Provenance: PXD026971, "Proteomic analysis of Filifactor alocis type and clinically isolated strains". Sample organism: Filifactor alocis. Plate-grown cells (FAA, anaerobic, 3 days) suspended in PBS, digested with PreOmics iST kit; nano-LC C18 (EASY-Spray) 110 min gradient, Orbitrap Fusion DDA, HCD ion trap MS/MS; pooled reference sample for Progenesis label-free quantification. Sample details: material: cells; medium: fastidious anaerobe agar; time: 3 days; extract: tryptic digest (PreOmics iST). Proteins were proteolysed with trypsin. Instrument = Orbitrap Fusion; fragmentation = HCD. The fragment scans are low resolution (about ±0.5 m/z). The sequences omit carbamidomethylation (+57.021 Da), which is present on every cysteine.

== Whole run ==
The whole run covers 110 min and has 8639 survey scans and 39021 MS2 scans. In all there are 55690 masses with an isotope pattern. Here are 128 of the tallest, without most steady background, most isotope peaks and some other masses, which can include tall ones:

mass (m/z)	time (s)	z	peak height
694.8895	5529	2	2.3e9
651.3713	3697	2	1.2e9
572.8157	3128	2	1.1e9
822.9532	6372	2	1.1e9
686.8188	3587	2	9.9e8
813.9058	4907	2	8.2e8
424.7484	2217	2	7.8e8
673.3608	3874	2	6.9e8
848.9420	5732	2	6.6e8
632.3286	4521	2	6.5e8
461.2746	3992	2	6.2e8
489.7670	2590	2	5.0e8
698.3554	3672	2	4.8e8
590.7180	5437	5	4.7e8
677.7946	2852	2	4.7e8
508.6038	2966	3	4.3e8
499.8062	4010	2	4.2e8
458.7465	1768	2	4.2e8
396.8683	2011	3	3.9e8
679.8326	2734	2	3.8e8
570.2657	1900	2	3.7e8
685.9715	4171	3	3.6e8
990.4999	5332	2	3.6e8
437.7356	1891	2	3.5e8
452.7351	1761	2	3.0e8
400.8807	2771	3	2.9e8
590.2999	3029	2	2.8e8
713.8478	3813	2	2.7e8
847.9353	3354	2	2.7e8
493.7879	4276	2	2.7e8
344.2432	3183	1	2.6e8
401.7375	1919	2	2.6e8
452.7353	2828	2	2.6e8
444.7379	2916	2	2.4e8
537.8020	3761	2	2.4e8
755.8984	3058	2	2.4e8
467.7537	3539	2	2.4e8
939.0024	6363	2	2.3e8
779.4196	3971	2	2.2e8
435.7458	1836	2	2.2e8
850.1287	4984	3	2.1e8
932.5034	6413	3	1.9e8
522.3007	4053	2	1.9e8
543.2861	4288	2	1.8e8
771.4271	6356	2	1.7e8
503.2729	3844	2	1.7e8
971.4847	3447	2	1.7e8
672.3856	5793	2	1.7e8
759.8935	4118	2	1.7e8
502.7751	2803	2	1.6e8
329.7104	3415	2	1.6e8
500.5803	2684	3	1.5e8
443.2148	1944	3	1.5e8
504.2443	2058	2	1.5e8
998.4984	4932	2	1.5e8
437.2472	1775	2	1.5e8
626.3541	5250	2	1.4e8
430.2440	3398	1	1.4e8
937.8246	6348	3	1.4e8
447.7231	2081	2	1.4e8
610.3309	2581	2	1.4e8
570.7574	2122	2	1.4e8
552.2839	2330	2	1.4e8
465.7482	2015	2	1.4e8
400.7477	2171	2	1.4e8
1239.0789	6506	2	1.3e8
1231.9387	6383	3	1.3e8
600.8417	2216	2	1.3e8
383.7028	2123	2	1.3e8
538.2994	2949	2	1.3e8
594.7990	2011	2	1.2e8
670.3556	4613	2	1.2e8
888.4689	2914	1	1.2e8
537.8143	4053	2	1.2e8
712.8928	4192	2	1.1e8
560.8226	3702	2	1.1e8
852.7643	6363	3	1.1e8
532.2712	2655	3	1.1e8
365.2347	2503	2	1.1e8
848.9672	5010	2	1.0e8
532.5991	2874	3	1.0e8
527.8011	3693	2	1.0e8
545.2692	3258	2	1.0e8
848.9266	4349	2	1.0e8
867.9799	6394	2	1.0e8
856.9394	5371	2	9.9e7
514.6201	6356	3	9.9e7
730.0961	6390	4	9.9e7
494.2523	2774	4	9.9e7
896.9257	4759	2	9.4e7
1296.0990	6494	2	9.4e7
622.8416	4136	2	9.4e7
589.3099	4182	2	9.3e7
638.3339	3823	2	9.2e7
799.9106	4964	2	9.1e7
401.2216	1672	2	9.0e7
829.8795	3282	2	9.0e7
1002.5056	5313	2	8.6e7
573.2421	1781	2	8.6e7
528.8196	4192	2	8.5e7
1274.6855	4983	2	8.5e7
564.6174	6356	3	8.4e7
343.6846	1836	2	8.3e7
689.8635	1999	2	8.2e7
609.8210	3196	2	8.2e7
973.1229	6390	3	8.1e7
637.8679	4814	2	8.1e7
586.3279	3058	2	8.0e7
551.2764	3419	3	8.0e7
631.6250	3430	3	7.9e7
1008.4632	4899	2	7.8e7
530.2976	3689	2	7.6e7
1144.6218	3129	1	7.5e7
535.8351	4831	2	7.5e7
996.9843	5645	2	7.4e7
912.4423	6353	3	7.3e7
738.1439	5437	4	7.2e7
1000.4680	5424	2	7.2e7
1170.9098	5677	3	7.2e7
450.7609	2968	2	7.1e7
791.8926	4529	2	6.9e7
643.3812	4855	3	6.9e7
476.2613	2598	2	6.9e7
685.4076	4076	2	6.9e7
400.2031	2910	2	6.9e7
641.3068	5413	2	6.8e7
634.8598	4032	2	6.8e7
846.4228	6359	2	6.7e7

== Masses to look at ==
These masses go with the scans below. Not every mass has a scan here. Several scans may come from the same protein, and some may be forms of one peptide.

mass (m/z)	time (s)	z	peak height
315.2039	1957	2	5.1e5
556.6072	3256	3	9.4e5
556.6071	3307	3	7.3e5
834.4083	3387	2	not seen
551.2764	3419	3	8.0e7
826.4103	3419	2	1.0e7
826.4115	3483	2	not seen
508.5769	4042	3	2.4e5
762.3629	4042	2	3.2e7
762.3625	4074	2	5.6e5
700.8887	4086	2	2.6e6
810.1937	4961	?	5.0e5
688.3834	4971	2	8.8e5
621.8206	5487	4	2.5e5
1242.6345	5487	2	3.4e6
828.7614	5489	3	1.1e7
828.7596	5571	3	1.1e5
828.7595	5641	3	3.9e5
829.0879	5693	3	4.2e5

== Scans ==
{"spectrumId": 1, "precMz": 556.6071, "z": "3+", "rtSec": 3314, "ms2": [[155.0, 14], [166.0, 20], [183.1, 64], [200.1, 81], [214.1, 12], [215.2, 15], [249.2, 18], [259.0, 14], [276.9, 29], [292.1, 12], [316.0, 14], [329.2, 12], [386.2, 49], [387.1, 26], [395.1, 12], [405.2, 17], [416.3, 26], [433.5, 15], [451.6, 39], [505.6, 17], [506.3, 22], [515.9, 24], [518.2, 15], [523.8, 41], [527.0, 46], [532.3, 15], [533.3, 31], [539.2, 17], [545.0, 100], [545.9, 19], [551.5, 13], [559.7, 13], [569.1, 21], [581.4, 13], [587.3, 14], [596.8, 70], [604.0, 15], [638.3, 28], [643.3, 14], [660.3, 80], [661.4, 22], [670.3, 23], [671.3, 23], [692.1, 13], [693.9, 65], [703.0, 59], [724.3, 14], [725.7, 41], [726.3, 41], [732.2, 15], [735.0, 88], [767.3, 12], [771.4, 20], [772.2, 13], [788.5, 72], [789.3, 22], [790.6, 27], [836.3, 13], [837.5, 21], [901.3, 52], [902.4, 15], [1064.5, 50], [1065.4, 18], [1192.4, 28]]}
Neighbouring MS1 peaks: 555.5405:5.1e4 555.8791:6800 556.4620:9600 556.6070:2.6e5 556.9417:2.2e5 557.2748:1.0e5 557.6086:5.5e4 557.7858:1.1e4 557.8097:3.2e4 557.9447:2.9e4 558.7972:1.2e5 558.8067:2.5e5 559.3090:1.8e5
Explained peaks: 200.1 b2, 329.2 b3, 416.3 y3, 451.6 y7^2, 596.8 y10^2, 604.0 b6, 643.3 y5-NH3, 660.3 y5, 661.4 y5 M+1, 670.3 y11^2, 735.0 y12^2, 767.3 b7, 771.4 y6-NH3, 788.5 y6, 789.3 y6 M+1, 901.3 y7, 902.4 y7 M+1, 1064.5 y8, 1065.4 y8 M+1, 1192.4 y10
Best candidate: AQEM[Oxidation]GAYLQDELRK
How sure: 0.99
Protein: Acetylornithine aminotransferase (argD, D6GTY0)

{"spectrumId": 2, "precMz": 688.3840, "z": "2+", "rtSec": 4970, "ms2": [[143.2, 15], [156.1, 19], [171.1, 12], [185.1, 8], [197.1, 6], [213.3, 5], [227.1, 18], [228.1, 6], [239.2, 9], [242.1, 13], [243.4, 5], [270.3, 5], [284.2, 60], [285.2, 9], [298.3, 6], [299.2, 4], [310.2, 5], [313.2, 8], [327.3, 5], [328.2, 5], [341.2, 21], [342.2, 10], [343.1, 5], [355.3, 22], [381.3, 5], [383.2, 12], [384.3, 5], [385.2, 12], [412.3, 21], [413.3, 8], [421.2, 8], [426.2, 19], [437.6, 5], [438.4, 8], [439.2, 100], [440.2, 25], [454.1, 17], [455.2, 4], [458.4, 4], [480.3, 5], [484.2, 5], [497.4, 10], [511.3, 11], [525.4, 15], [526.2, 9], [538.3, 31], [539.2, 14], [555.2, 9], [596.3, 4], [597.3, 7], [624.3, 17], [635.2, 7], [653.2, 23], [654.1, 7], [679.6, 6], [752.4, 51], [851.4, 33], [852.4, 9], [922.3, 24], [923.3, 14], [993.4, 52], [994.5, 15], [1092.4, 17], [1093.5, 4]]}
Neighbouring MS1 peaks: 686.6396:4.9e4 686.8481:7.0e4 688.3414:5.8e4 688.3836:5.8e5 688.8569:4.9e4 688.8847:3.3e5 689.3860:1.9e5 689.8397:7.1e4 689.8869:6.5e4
Explained peaks: 143.2 a2, 156.1 y1, 171.1 b2, 227.1 y2, 284.2 b3, 355.3 a4, 383.2 b4, 426.2 a5 or y8^2, 439.2 y4, 440.2 y4 M+1, 454.1 b5, 455.2 b5 M+1, 497.4 y10^2 or a6, 525.4 b6, 538.3 y5, 539.2 y5 M+1, 624.3 b7, 635.2 y6-H2O, 653.2 y6, 654.1 y6 M+1, 752.4 y7, 851.4 y8, 852.4 y8 M+1, 922.3 y9, 923.3 y9 M+1, 993.4 y10, 994.5 y10 M+1, 1092.4 y11, 1093.5 y11 M+1
Best candidate: GLIVAAVVDVPDAH
How sure: 0.99
Protein: Acetylornithine aminotransferase (argD, D6GTY0)

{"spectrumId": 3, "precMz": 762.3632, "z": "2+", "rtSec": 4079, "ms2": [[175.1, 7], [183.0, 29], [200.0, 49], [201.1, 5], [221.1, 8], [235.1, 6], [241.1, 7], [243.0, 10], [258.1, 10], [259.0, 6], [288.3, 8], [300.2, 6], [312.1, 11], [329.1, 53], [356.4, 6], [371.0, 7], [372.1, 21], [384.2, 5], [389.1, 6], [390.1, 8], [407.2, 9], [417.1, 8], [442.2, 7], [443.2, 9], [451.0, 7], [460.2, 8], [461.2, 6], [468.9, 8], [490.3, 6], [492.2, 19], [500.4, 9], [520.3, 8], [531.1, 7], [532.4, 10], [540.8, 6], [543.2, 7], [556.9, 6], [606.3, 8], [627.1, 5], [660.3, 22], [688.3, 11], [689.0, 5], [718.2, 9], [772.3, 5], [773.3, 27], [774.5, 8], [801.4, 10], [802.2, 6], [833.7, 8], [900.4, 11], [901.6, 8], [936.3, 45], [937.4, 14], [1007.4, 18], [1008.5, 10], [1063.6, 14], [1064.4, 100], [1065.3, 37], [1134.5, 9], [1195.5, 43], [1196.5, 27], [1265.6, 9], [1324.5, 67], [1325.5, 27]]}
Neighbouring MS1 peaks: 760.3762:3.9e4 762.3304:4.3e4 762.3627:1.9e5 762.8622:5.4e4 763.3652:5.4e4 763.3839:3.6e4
Compared with scan 1, this peptide measures about 144.09 Da lighter. Shared peaks include that scan's b2 and b3. Moved by the same mass: scan 1's b6 to 460.2 (b4 here).
Explained peaks: 175.1 y1, 183.0 b2-NH3, 200.0 b2, 288.3 y2, 312.1 b3-NH3, 329.1 b3, 417.1 y3, 442.2 b4-H2O, 443.2 b4-NH3, 460.2 b4, 468.9 y7^2, 660.3 y5, 773.3 y6, 774.5 y6 M+1, 936.3 y7, 937.4 y7 M+1, 1007.4 y8, 1008.5 y8 M+1, 1064.4 y9, 1065.3 y9 M+1, 1195.5 y10, 1196.5 y10 M+1, 1324.5 y11, 1325.5 y11 M+1
Best candidate: AQEMGAYLQDELR
How sure: 0.99
Protein: Acetylornithine aminotransferase (argD, D6GTY0)

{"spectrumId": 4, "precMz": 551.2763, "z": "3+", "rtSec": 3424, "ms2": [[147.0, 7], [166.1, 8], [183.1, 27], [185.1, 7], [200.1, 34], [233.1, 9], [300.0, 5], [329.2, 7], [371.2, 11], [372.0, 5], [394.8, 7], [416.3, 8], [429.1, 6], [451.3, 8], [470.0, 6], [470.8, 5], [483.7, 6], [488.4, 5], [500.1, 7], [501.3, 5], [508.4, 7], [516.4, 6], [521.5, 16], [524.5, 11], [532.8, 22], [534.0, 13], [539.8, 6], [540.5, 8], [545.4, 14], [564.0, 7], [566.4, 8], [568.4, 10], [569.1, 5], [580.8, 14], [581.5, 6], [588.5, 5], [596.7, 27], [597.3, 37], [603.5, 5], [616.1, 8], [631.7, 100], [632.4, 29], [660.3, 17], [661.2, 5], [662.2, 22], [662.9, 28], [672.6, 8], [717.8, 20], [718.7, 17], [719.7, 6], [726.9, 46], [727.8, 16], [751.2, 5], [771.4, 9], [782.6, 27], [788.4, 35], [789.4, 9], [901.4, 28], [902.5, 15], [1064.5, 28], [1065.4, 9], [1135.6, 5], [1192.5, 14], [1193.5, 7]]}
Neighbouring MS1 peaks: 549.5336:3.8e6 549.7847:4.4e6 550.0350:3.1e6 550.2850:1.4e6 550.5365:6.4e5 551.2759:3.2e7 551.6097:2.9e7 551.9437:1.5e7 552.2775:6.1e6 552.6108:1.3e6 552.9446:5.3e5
Against scan 1, the neutral mass is about 15.99 Da lighter. Recurring here: that scan's y3, y5, y6, y7, y7^2, y8, y10 and y10^2. Shifted by that mass, divided by the ion's charge: scan 1's b7 to 751.2, y11^2 to 662.2, y12^2 to 726.9.
Explained peaks: 147.0 y1, 183.1 b2-NH3, 200.1 b2, 329.2 b3, 394.8 y6^2, 416.3 y3, 451.3 y7^2, 500.1 b5-NH3, 532.8 y8^2, 568.4 y9^2, 596.7 y10^2, 660.3 y5, 661.2 y5 M+1, 662.2 y11^2, 717.8 y12-H2O^2, 726.9 y12^2, 751.2 b7, 771.4 y6-NH3, 788.4 y6, 789.4 y6 M+1, 901.4 y7, 902.5 y7 M+1, 1064.5 y8, 1065.4 y8 M+1, 1135.6 y9, 1192.5 y10, 1193.5 y10 M+1
Best candidate: AQEMGAYLQDELRK
How sure: 0.99
Protein: Acetylornithine aminotransferase (argD, D6GTY0)

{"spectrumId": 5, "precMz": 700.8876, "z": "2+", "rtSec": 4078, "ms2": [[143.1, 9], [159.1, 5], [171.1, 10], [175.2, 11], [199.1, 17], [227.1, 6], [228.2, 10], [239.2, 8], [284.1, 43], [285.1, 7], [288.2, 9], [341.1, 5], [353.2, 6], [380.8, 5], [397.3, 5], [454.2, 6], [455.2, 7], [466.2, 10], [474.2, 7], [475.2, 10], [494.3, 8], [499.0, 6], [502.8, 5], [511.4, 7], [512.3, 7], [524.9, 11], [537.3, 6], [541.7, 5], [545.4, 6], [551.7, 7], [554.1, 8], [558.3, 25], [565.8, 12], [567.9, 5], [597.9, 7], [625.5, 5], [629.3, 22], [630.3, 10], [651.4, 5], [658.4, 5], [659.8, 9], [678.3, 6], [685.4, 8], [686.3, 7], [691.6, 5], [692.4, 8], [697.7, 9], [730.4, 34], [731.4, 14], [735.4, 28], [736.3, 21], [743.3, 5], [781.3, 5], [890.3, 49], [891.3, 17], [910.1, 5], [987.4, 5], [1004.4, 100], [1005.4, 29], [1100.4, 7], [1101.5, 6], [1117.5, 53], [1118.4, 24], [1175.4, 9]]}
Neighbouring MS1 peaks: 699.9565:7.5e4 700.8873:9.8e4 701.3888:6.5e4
Explained peaks: 143.1 a2, 171.1 b2, 175.2 y1, 284.1 b3, 288.2 y2, 397.3 b4, 494.3 b5-NH3, 502.8 y9^2, 511.4 b5, 558.3 y5, 629.3 y6, 630.3 y6 M+1, 730.4 y7, 731.4 y7 M+1, 890.3 y8, 891.3 y8 M+1, 987.4 y9-NH3, 1004.4 y9, 1005.4 y9 M+1, 1100.4 y10-NH3, 1101.5 y10-NH3 M+1, 1117.5 y10, 1118.4 y10 M+1
Best candidate: GLILNCTAGNVLR
How sure: 0.99
Protein: Acetylornithine aminotransferase (argD, D6GTY0)

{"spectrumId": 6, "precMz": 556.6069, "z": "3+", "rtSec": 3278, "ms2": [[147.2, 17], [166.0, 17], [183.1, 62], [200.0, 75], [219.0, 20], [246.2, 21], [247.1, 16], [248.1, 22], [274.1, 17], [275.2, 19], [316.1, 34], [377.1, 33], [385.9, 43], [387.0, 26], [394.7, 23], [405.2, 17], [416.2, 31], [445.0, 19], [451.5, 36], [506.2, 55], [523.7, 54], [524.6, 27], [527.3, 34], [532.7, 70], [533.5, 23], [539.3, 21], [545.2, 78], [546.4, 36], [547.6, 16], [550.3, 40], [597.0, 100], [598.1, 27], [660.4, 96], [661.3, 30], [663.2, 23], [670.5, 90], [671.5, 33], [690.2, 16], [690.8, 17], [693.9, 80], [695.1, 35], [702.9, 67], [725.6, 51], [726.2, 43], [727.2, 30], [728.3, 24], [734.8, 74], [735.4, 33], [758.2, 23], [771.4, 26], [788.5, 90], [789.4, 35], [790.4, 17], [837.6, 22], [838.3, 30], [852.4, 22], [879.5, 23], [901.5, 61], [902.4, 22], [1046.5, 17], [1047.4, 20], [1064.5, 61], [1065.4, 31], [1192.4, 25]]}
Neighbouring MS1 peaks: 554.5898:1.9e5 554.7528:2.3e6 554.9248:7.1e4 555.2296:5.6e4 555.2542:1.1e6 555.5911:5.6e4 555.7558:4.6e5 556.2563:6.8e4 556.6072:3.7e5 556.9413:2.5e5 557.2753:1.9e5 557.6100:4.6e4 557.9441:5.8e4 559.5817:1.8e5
Same precursor as scan 1. The peaks in common include that scan's y6, y7, y7^2, y8, y10, y10^2, y11^2 and y12^2.
Explained peaks: 147.2 y1, 200.0 b2, 394.7 y6^2, 416.2 y3, 451.5 y7^2, 532.7 y8^2, 545.2 y4, 546.4 y4 M+1, 597.0 y10^2, 660.4 y5, 661.3 y5 M+1, 670.5 y11^2, 734.8 y12^2, 771.4 y6-NH3, 788.5 y6, 789.4 y6 M+1, 901.5 y7, 902.4 y7 M+1, 1046.5 y8-H2O, 1064.5 y8, 1065.4 y8 M+1, 1192.4 y10
Best candidate: AQEM[Oxidation]GAYLQDELRK
How sure: 0.99
Protein: Acetylornithine aminotransferase (argD, D6GTY0)

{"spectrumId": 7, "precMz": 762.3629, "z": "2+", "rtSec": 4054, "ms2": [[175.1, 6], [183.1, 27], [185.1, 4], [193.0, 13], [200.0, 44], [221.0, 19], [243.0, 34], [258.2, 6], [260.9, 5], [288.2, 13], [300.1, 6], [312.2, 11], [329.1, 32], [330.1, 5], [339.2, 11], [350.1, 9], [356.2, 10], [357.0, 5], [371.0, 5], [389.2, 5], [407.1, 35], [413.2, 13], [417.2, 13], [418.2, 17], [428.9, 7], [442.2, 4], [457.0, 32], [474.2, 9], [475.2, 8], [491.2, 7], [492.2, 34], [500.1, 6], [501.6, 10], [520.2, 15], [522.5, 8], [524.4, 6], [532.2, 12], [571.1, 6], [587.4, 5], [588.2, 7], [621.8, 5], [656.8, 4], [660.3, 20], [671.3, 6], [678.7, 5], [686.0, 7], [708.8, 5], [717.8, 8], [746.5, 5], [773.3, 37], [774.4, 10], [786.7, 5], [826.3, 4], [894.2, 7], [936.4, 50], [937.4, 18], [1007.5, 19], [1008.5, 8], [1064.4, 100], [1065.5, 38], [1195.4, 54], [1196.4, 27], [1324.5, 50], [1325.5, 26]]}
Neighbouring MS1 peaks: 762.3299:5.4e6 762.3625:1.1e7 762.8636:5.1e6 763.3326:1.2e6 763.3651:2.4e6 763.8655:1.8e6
Same precursor as scan 3 and at about the same time. The peaks in common include scan 3's y3, y5, y6, y7, y8, y9, y10 and y11.
Explained peaks: 175.1 y1, 183.1 b2-NH3, 200.0 b2, 288.2 y2, 312.2 b3-NH3, 329.1 b3, 417.2 y3, 442.2 b4-H2O, 500.1 b5-NH3, 532.2 y4, 571.1 b6-NH3, 588.2 b6, 660.3 y5, 717.8 y12-H2O^2, 773.3 y6, 774.4 y6 M+1, 936.4 y7, 937.4 y7 M+1, 1007.5 y8, 1008.5 y8 M+1, 1064.4 y9, 1065.5 y9 M+1, 1195.4 y10, 1196.4 y10 M+1, 1324.5 y11, 1325.5 y11 M+1
Best candidate: AQEMGAYLQDELR
How sure: 0.99
Protein: Acetylornithine aminotransferase (argD, D6GTY0)

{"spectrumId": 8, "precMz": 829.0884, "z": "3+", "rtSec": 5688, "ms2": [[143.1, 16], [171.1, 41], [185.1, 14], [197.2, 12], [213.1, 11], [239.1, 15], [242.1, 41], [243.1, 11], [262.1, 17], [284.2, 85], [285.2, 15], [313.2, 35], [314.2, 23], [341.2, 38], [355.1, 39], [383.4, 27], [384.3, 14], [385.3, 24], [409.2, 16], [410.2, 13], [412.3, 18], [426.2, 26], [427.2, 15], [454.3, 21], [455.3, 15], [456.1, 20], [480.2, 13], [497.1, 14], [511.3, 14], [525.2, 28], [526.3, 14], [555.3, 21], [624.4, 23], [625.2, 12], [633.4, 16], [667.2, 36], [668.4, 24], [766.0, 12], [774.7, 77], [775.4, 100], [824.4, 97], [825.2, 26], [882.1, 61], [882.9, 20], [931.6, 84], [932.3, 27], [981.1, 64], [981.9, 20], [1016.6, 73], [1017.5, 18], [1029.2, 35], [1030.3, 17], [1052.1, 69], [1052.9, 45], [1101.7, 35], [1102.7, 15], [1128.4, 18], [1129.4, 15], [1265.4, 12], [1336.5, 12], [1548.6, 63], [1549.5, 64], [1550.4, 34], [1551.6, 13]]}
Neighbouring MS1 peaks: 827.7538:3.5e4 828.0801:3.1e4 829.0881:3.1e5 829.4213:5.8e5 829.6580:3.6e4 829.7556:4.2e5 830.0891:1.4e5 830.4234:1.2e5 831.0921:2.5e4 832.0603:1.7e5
Explained peaks: 143.1 a2, 171.1 b2, 262.1 y2, 284.2 b3, 383.4 b4, 409.2 y3, 426.2 a5, 454.3 b5, 525.2 b6, 624.4 b7, 625.2 b7 M+1, 633.4 y10^2, 766.0 y13-H2O^2, 774.7 y13^2, 824.4 y14^2, 882.1 y15^2 or y7, 931.6 y16^2, 981.1 y17^2, 1016.6 y18^2, 1029.2 y8, 1030.3 y8 M+1, 1052.1 y19^2, 1101.7 y20^2, 1128.4 y9, 1129.4 y9 M+1, 1265.4 y10, 1336.5 y11, 1548.6 y13, 1549.5 y13 M+1
Best candidate: GLIVAAVVDVPDAHVFTN[Deamidated]PCFDK
How sure: 0.45
Protein: Acetylornithine aminotransferase (argD, D6GTY0), if the peptide is right

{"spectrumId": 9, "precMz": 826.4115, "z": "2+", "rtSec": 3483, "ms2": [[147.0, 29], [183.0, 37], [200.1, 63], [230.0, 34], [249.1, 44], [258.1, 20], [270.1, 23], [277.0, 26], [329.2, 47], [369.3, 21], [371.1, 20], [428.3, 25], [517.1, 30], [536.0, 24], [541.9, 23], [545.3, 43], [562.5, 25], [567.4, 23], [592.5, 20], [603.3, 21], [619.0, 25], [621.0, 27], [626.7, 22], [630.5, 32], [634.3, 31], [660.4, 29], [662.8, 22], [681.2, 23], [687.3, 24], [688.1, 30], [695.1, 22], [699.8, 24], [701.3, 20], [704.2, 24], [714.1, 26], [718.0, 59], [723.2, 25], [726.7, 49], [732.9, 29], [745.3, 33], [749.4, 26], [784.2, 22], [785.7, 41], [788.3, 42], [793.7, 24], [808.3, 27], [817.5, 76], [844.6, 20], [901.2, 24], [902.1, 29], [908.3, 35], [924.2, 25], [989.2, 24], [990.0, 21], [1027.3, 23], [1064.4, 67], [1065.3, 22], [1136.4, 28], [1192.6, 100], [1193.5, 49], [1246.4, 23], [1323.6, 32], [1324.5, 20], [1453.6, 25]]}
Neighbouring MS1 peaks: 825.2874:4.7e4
The same neutral mass as scan 4, in a different charge state. Recurring here: scan 4's b2, b3, y1, y5, y6, y8, y10 and y12^2.
Explained peaks: 147.0 y1, 183.0 b2-NH3, 200.1 b2, 329.2 b3, 517.1 b5, 545.3 y4, 660.4 y5, 723.2 a7, 726.7 y12^2, 788.3 y6, 817.5 p-H2O^2, 1064.4 y8, 1065.3 y8 M+1, 1192.6 y10, 1193.5 y10 M+1, 1323.6 y11, 1324.5 y11 M+1
Best candidate: AQEMGAYLQDELRK
How sure: 0.99
Protein: Acetylornithine aminotransferase (argD, D6GTY0)

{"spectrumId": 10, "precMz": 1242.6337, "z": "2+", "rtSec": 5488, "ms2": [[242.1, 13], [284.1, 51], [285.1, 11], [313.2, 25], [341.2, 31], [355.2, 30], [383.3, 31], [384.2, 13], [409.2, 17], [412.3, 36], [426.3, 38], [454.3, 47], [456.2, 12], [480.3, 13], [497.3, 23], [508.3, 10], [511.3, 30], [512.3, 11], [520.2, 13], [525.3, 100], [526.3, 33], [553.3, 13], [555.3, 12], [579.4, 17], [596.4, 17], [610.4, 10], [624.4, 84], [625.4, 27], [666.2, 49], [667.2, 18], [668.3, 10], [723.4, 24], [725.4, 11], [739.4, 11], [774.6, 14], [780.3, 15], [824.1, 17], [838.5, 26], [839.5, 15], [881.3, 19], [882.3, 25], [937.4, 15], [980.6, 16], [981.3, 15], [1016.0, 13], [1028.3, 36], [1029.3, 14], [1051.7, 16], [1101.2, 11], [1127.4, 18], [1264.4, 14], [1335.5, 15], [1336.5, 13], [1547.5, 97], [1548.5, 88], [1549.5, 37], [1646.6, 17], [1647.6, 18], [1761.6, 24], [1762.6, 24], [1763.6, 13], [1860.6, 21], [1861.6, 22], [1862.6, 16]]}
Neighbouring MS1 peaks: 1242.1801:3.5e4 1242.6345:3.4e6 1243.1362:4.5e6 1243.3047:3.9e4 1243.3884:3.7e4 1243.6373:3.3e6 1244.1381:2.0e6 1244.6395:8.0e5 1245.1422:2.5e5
Against scan 2, this peptide measures about 1108.50 Da heavier. Recurring here: scan 2's b3, b4, b5, b6 and b7. Moved by the same mass: that scan's y1 to 1264.4 (y10 here), y2 to 1335.5 (y11 here), y4 to 1547.5 (y13 here), y5 to 1646.6 (y14 here), y6 to 1761.6 (y15 here).
Explained peaks: 284.1 b3, 355.2 a4, 383.3 b4, 409.2 y3, 426.3 a5, 454.3 b5, 497.3 a6, 508.3 b6-NH3, 525.3 b6, 526.3 b6 M+1, 596.4 a7, 624.4 b7, 625.4 b7 M+1, 666.2 y5, 667.2 y5 M+1, 723.4 b8, 774.6 y13^2, 780.3 y6, 824.1 y14^2, 838.5 b9, 839.5 b9 M+1, 881.3 y7, 937.4 b10, 980.6 y17^2, 1016.0 y18^2, 1028.3 y8, 1029.3 y8 M+1, 1051.7 y19^2, 1101.2 y20^2, 1127.4 y9, 1264.4 y10, 1335.5 y11, 1336.5 y11 M+1, 1547.5 y13, 1548.5 y13 M+1, 1646.6 y14, 1647.6 y14 M+1, 1761.6 y15, 1762.6 y15 M+1
Best candidate: GLIVAAVVDVPDAHVFTNPCFDK
How sure: 0.99
Protein: Acetylornithine aminotransferase (argD, D6GTY0)

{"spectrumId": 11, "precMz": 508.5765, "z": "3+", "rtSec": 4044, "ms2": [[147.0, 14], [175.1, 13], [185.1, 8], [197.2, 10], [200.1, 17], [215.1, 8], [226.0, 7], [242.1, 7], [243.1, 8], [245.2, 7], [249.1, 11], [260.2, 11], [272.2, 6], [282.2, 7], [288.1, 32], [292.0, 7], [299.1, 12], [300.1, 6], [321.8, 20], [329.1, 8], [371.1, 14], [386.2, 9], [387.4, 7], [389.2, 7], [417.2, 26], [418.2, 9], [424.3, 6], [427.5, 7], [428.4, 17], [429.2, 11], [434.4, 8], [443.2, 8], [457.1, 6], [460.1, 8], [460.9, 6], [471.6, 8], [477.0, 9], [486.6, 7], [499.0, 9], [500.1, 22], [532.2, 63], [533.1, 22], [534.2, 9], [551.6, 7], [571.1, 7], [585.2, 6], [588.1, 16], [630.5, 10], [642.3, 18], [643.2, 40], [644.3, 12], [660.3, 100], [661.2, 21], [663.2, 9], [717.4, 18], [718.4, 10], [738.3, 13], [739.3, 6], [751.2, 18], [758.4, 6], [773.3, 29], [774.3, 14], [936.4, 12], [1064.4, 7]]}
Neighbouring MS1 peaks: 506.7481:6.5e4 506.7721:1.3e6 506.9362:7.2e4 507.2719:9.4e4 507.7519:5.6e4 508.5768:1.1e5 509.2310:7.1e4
The same neutral mass as scan 7, in a different charge state and at about the same time. The peaks in common include that scan's y1, y2, y3, y4, y5, y6, y7 and y9.
Explained peaks: 175.1 y1, 200.1 b2, 288.1 y2, 329.1 b3, 417.2 y3, 418.2 y3 M+1, 460.1 b4, 500.1 b5-NH3, 532.2 y4, 533.1 y4 M+1, 571.1 b6-NH3, 588.1 b6, 642.3 y5-H2O, 643.2 y5-NH3, 644.3 y5-NH3 M+1, 660.3 y5, 661.2 y5 M+1, 663.2 y11^2, 751.2 b7, 773.3 y6, 774.3 y6 M+1, 936.4 y7, 1064.4 y9
Best candidate: AQEMGAYLQDELR
How sure: 0.99
Protein: Acetylornithine aminotransferase (argD, D6GTY0)

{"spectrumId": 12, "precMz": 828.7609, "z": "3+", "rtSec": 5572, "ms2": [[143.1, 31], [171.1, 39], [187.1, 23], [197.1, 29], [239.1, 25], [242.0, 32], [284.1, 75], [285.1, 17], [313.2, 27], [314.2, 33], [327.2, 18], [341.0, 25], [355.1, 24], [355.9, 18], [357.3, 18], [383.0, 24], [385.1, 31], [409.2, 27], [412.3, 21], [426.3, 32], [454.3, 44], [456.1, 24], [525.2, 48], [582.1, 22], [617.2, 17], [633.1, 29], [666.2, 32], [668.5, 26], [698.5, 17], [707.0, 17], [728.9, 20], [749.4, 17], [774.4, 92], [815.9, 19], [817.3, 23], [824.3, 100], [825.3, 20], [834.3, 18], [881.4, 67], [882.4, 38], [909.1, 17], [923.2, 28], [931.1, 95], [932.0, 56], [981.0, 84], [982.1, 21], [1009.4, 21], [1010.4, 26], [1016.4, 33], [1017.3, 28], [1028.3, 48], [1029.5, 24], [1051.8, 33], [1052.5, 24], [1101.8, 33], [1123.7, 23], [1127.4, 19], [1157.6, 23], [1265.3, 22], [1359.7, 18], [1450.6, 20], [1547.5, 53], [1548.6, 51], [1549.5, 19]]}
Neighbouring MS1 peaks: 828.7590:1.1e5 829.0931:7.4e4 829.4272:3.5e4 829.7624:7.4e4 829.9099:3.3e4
Same neutral mass as scan 10, at another charge. Recurring here: that scan's y5, y8, y9, y13, y13^2, y14^2, y18^2 and y19^2.
Explained peaks: 143.1 a2, 171.1 b2, 284.1 b3, 355.1 a4, 383.0 b4, 409.2 y3, 454.3 b5, 525.2 b6, 666.2 y5, 668.5 y11^2, 728.9 b15^2, 774.4 y13^2, 824.3 y14^2, 881.4 y7 or y15^2, 931.1 y16^2, 1010.4 y8-H2O, 1016.4 y18^2, 1028.3 y8, 1029.5 y8 M+1, 1051.8 y19^2, 1127.4 y9, 1157.6 y21^2, 1450.6 y12, 1547.5 y13, 1548.6 y13 M+1
Best candidate: GLIVAAVVDVPDAHVFTNPCFDK
How sure: 0.99
Protein: Acetylornithine aminotransferase (argD, D6GTY0)

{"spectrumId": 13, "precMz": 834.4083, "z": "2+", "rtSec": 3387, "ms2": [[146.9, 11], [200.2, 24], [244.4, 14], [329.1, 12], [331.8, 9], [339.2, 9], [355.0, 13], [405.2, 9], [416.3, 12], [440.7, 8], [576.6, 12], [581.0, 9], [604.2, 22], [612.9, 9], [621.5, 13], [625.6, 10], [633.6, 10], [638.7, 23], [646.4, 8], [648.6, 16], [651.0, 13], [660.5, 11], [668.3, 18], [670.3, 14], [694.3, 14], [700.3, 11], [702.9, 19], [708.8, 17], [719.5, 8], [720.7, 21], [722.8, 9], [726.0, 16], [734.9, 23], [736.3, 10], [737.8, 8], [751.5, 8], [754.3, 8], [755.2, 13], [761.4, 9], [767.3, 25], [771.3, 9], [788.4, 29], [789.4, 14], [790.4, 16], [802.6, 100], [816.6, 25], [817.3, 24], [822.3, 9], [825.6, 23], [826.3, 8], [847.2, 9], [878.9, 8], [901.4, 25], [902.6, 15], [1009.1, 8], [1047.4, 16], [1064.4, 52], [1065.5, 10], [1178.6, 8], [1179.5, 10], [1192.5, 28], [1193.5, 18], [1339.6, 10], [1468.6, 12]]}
Same neutral mass as scan 1, in a different charge state. The peaks in common include scan 1's y3, y5, y6, y7, y8, y10, y11^2 and y12^2.
Explained peaks: 146.9 y1, 200.2 b2, 329.1 b3, 416.3 y3, 440.7 b8^2, 604.2 b6, 660.5 y5, 670.3 y11^2, 734.9 y12^2, 761.4 b13^2, 767.3 b7, 788.4 y6, 789.4 y6 M+1, 825.6 p-H2O^2, 901.4 y7, 902.6 y7 M+1, 1064.4 y8, 1065.5 y8 M+1, 1192.5 y10, 1193.5 y10 M+1, 1339.6 y11, 1468.6 y12
Best candidate: AQEM[Oxidation]GAYLQDELRK
How sure: 0.99
Protein: Acetylornithine aminotransferase (argD, D6GTY0)

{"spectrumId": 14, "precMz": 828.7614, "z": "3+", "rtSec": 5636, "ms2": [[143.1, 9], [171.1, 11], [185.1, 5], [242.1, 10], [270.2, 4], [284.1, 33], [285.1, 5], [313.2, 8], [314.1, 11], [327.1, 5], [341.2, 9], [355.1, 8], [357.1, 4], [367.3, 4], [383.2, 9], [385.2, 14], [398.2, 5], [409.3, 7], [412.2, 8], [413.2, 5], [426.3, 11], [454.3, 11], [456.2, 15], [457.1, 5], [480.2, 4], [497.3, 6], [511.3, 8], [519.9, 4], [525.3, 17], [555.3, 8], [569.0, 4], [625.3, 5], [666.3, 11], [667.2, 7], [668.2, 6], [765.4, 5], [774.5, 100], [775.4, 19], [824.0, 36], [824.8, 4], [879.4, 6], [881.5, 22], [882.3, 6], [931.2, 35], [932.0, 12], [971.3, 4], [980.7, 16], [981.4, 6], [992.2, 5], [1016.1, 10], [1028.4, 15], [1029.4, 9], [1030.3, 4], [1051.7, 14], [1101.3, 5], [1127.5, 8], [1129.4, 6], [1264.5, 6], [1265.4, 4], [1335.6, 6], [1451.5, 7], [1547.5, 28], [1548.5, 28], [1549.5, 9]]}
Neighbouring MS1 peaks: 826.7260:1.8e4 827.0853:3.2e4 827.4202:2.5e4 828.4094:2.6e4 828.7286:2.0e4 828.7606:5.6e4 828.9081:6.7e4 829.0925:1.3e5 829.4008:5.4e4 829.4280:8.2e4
The same precursor as scan 12. The peaks in common include that scan's y8, y9, y13, y13^2, y14^2, y16^2, y18^2 and y19^2.
Explained peaks: 143.1 a2, 171.1 b2, 284.1 b3, 383.2 b4, 409.3 y3, 426.3 a5, 454.3 b5, 497.3 a6, 525.3 b6, 666.3 y5, 765.4 y13-H2O^2, 774.5 y13^2, 824.0 y14^2, 881.5 y15^2 or y7, 931.2 y16^2, 980.7 y17^2, 1016.1 y18^2, 1028.4 y8, 1029.4 y8 M+1, 1051.7 y19^2, 1101.3 y20^2, 1127.5 y9, 1264.5 y10, 1265.4 y10 M+1, 1335.6 y11, 1547.5 y13, 1548.5 y13 M+1
Best candidate: GLIVAAVVDVPDAHVFTNPCFDK
How sure: 0.99
Protein: Acetylornithine aminotransferase (argD, D6GTY0)

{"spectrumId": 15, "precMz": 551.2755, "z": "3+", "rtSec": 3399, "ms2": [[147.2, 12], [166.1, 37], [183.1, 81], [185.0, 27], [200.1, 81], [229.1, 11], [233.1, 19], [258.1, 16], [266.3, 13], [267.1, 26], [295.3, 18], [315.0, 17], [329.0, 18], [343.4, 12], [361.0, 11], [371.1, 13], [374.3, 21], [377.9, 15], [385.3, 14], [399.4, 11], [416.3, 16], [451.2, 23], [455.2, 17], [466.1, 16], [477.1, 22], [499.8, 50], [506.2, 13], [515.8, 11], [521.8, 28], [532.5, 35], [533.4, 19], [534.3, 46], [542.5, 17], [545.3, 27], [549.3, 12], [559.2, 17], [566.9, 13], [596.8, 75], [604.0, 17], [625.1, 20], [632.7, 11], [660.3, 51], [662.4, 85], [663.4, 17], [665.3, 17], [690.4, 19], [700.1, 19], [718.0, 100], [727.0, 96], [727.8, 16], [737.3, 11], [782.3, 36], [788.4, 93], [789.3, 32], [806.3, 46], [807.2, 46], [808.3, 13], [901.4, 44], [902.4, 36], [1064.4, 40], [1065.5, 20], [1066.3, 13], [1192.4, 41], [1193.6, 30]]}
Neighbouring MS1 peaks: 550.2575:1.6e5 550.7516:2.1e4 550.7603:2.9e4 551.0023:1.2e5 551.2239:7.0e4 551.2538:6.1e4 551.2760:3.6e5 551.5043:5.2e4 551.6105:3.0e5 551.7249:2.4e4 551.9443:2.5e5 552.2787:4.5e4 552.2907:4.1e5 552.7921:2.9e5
The same precursor as scan 4 and at about the same time. The peaks in common include scan 4's y7, y7^2, y8, y8^2, y10, y10^2, y11^2 and y12^2.
Explained peaks: 147.2 y1, 200.1 b2, 329.0 b3, 416.3 y3, 451.2 y7^2, 532.5 y8^2, 545.3 y4, 559.2 y9-H2O^2, 596.8 y10^2, 660.3 y5, 662.4 y11^2, 727.0 y12^2, 788.4 y6, 789.3 y6 M+1, 901.4 y7, 1064.4 y8, 1065.5 y8 M+1, 1192.4 y10, 1193.6 y10 M+1
Best candidate: AQEMGAYLQDELRK
How sure: 0.99
Protein: Acetylornithine aminotransferase (argD, D6GTY0)

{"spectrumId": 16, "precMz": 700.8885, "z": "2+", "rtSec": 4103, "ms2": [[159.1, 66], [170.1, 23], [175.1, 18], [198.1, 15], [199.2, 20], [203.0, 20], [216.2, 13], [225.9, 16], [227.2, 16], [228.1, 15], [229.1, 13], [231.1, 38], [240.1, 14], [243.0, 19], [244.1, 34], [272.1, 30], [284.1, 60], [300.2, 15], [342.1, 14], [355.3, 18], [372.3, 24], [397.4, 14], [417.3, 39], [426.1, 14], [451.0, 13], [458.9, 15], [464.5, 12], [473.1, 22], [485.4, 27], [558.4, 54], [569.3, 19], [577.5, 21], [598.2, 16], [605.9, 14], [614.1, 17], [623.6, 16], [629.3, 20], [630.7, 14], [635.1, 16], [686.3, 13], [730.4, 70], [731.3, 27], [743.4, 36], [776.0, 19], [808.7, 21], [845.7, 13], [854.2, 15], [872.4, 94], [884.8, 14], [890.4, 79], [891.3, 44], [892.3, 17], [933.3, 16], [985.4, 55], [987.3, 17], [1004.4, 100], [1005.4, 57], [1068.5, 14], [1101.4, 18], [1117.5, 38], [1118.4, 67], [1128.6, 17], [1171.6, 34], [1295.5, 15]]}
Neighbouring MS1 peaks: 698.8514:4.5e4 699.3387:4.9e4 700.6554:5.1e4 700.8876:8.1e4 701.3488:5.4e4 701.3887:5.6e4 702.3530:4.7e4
Same precursor as scan 5 and at about the same time. Shared peaks include scan 5's b4, y1, y5, y6, y7, y8, y9 and y10.
Explained peaks: 175.1 y1, 284.1 b3, 397.4 b4, 558.4 y5, 629.3 y6, 730.4 y7, 731.3 y7 M+1, 890.4 y8, 891.3 y8 M+1, 1004.4 y9, 1005.4 y9 M+1, 1117.5 y10
Best candidate: GLILNCTAGNVLR
How sure: 0.99
Protein: Acetylornithine aminotransferase (argD, D6GTY0)

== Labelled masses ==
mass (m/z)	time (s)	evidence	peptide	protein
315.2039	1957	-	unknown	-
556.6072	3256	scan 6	AQEM[Oxidation]GAYLQDELRK	argD
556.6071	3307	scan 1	AQEM[Oxidation]GAYLQDELRK	argD
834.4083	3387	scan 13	AQEM[Oxidation]GAYLQDELRK	argD
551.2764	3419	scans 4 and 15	AQEMGAYLQDELRK	argD
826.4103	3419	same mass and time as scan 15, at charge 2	AQEMGAYLQDELRK	argD
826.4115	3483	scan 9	AQEMGAYLQDELRK	argD
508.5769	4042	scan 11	AQEMGAYLQDELR	argD
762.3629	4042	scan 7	AQEMGAYLQDELR	argD
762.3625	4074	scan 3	AQEMGAYLQDELR	argD
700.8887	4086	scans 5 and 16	GLILNCTAGNVLR	argD
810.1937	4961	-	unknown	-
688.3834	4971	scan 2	GLIVAAVVDVPDAH	argD
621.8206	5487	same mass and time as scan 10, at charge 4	GLIVAAVVDVPDAHVFTNPCFDK	argD
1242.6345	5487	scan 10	GLIVAAVVDVPDAHVFTNPCFDK	argD
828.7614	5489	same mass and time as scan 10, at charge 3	GLIVAAVVDVPDAHVFTNPCFDK	argD
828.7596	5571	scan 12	GLIVAAVVDVPDAHVFTNPCFDK	argD
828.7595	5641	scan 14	GLIVAAVVDVPDAHVFTNPCFDK	argD
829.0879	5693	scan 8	GLIVAAVVDVPDAHVFTN[Deamidated]PCFDK (only a guess)	argD, if the peptide is right

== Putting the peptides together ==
- Scans 1, 2, 3, 4, 5, 6, 7, 9, 10, 11, 12, 13, 14, 15 and 16: 5 peptides of Acetylornithine aminotransferase (argD, D6GTY0). These scans cover residues 313-326 and 341-376 of its 404 residues. Scan 8 may belong here too.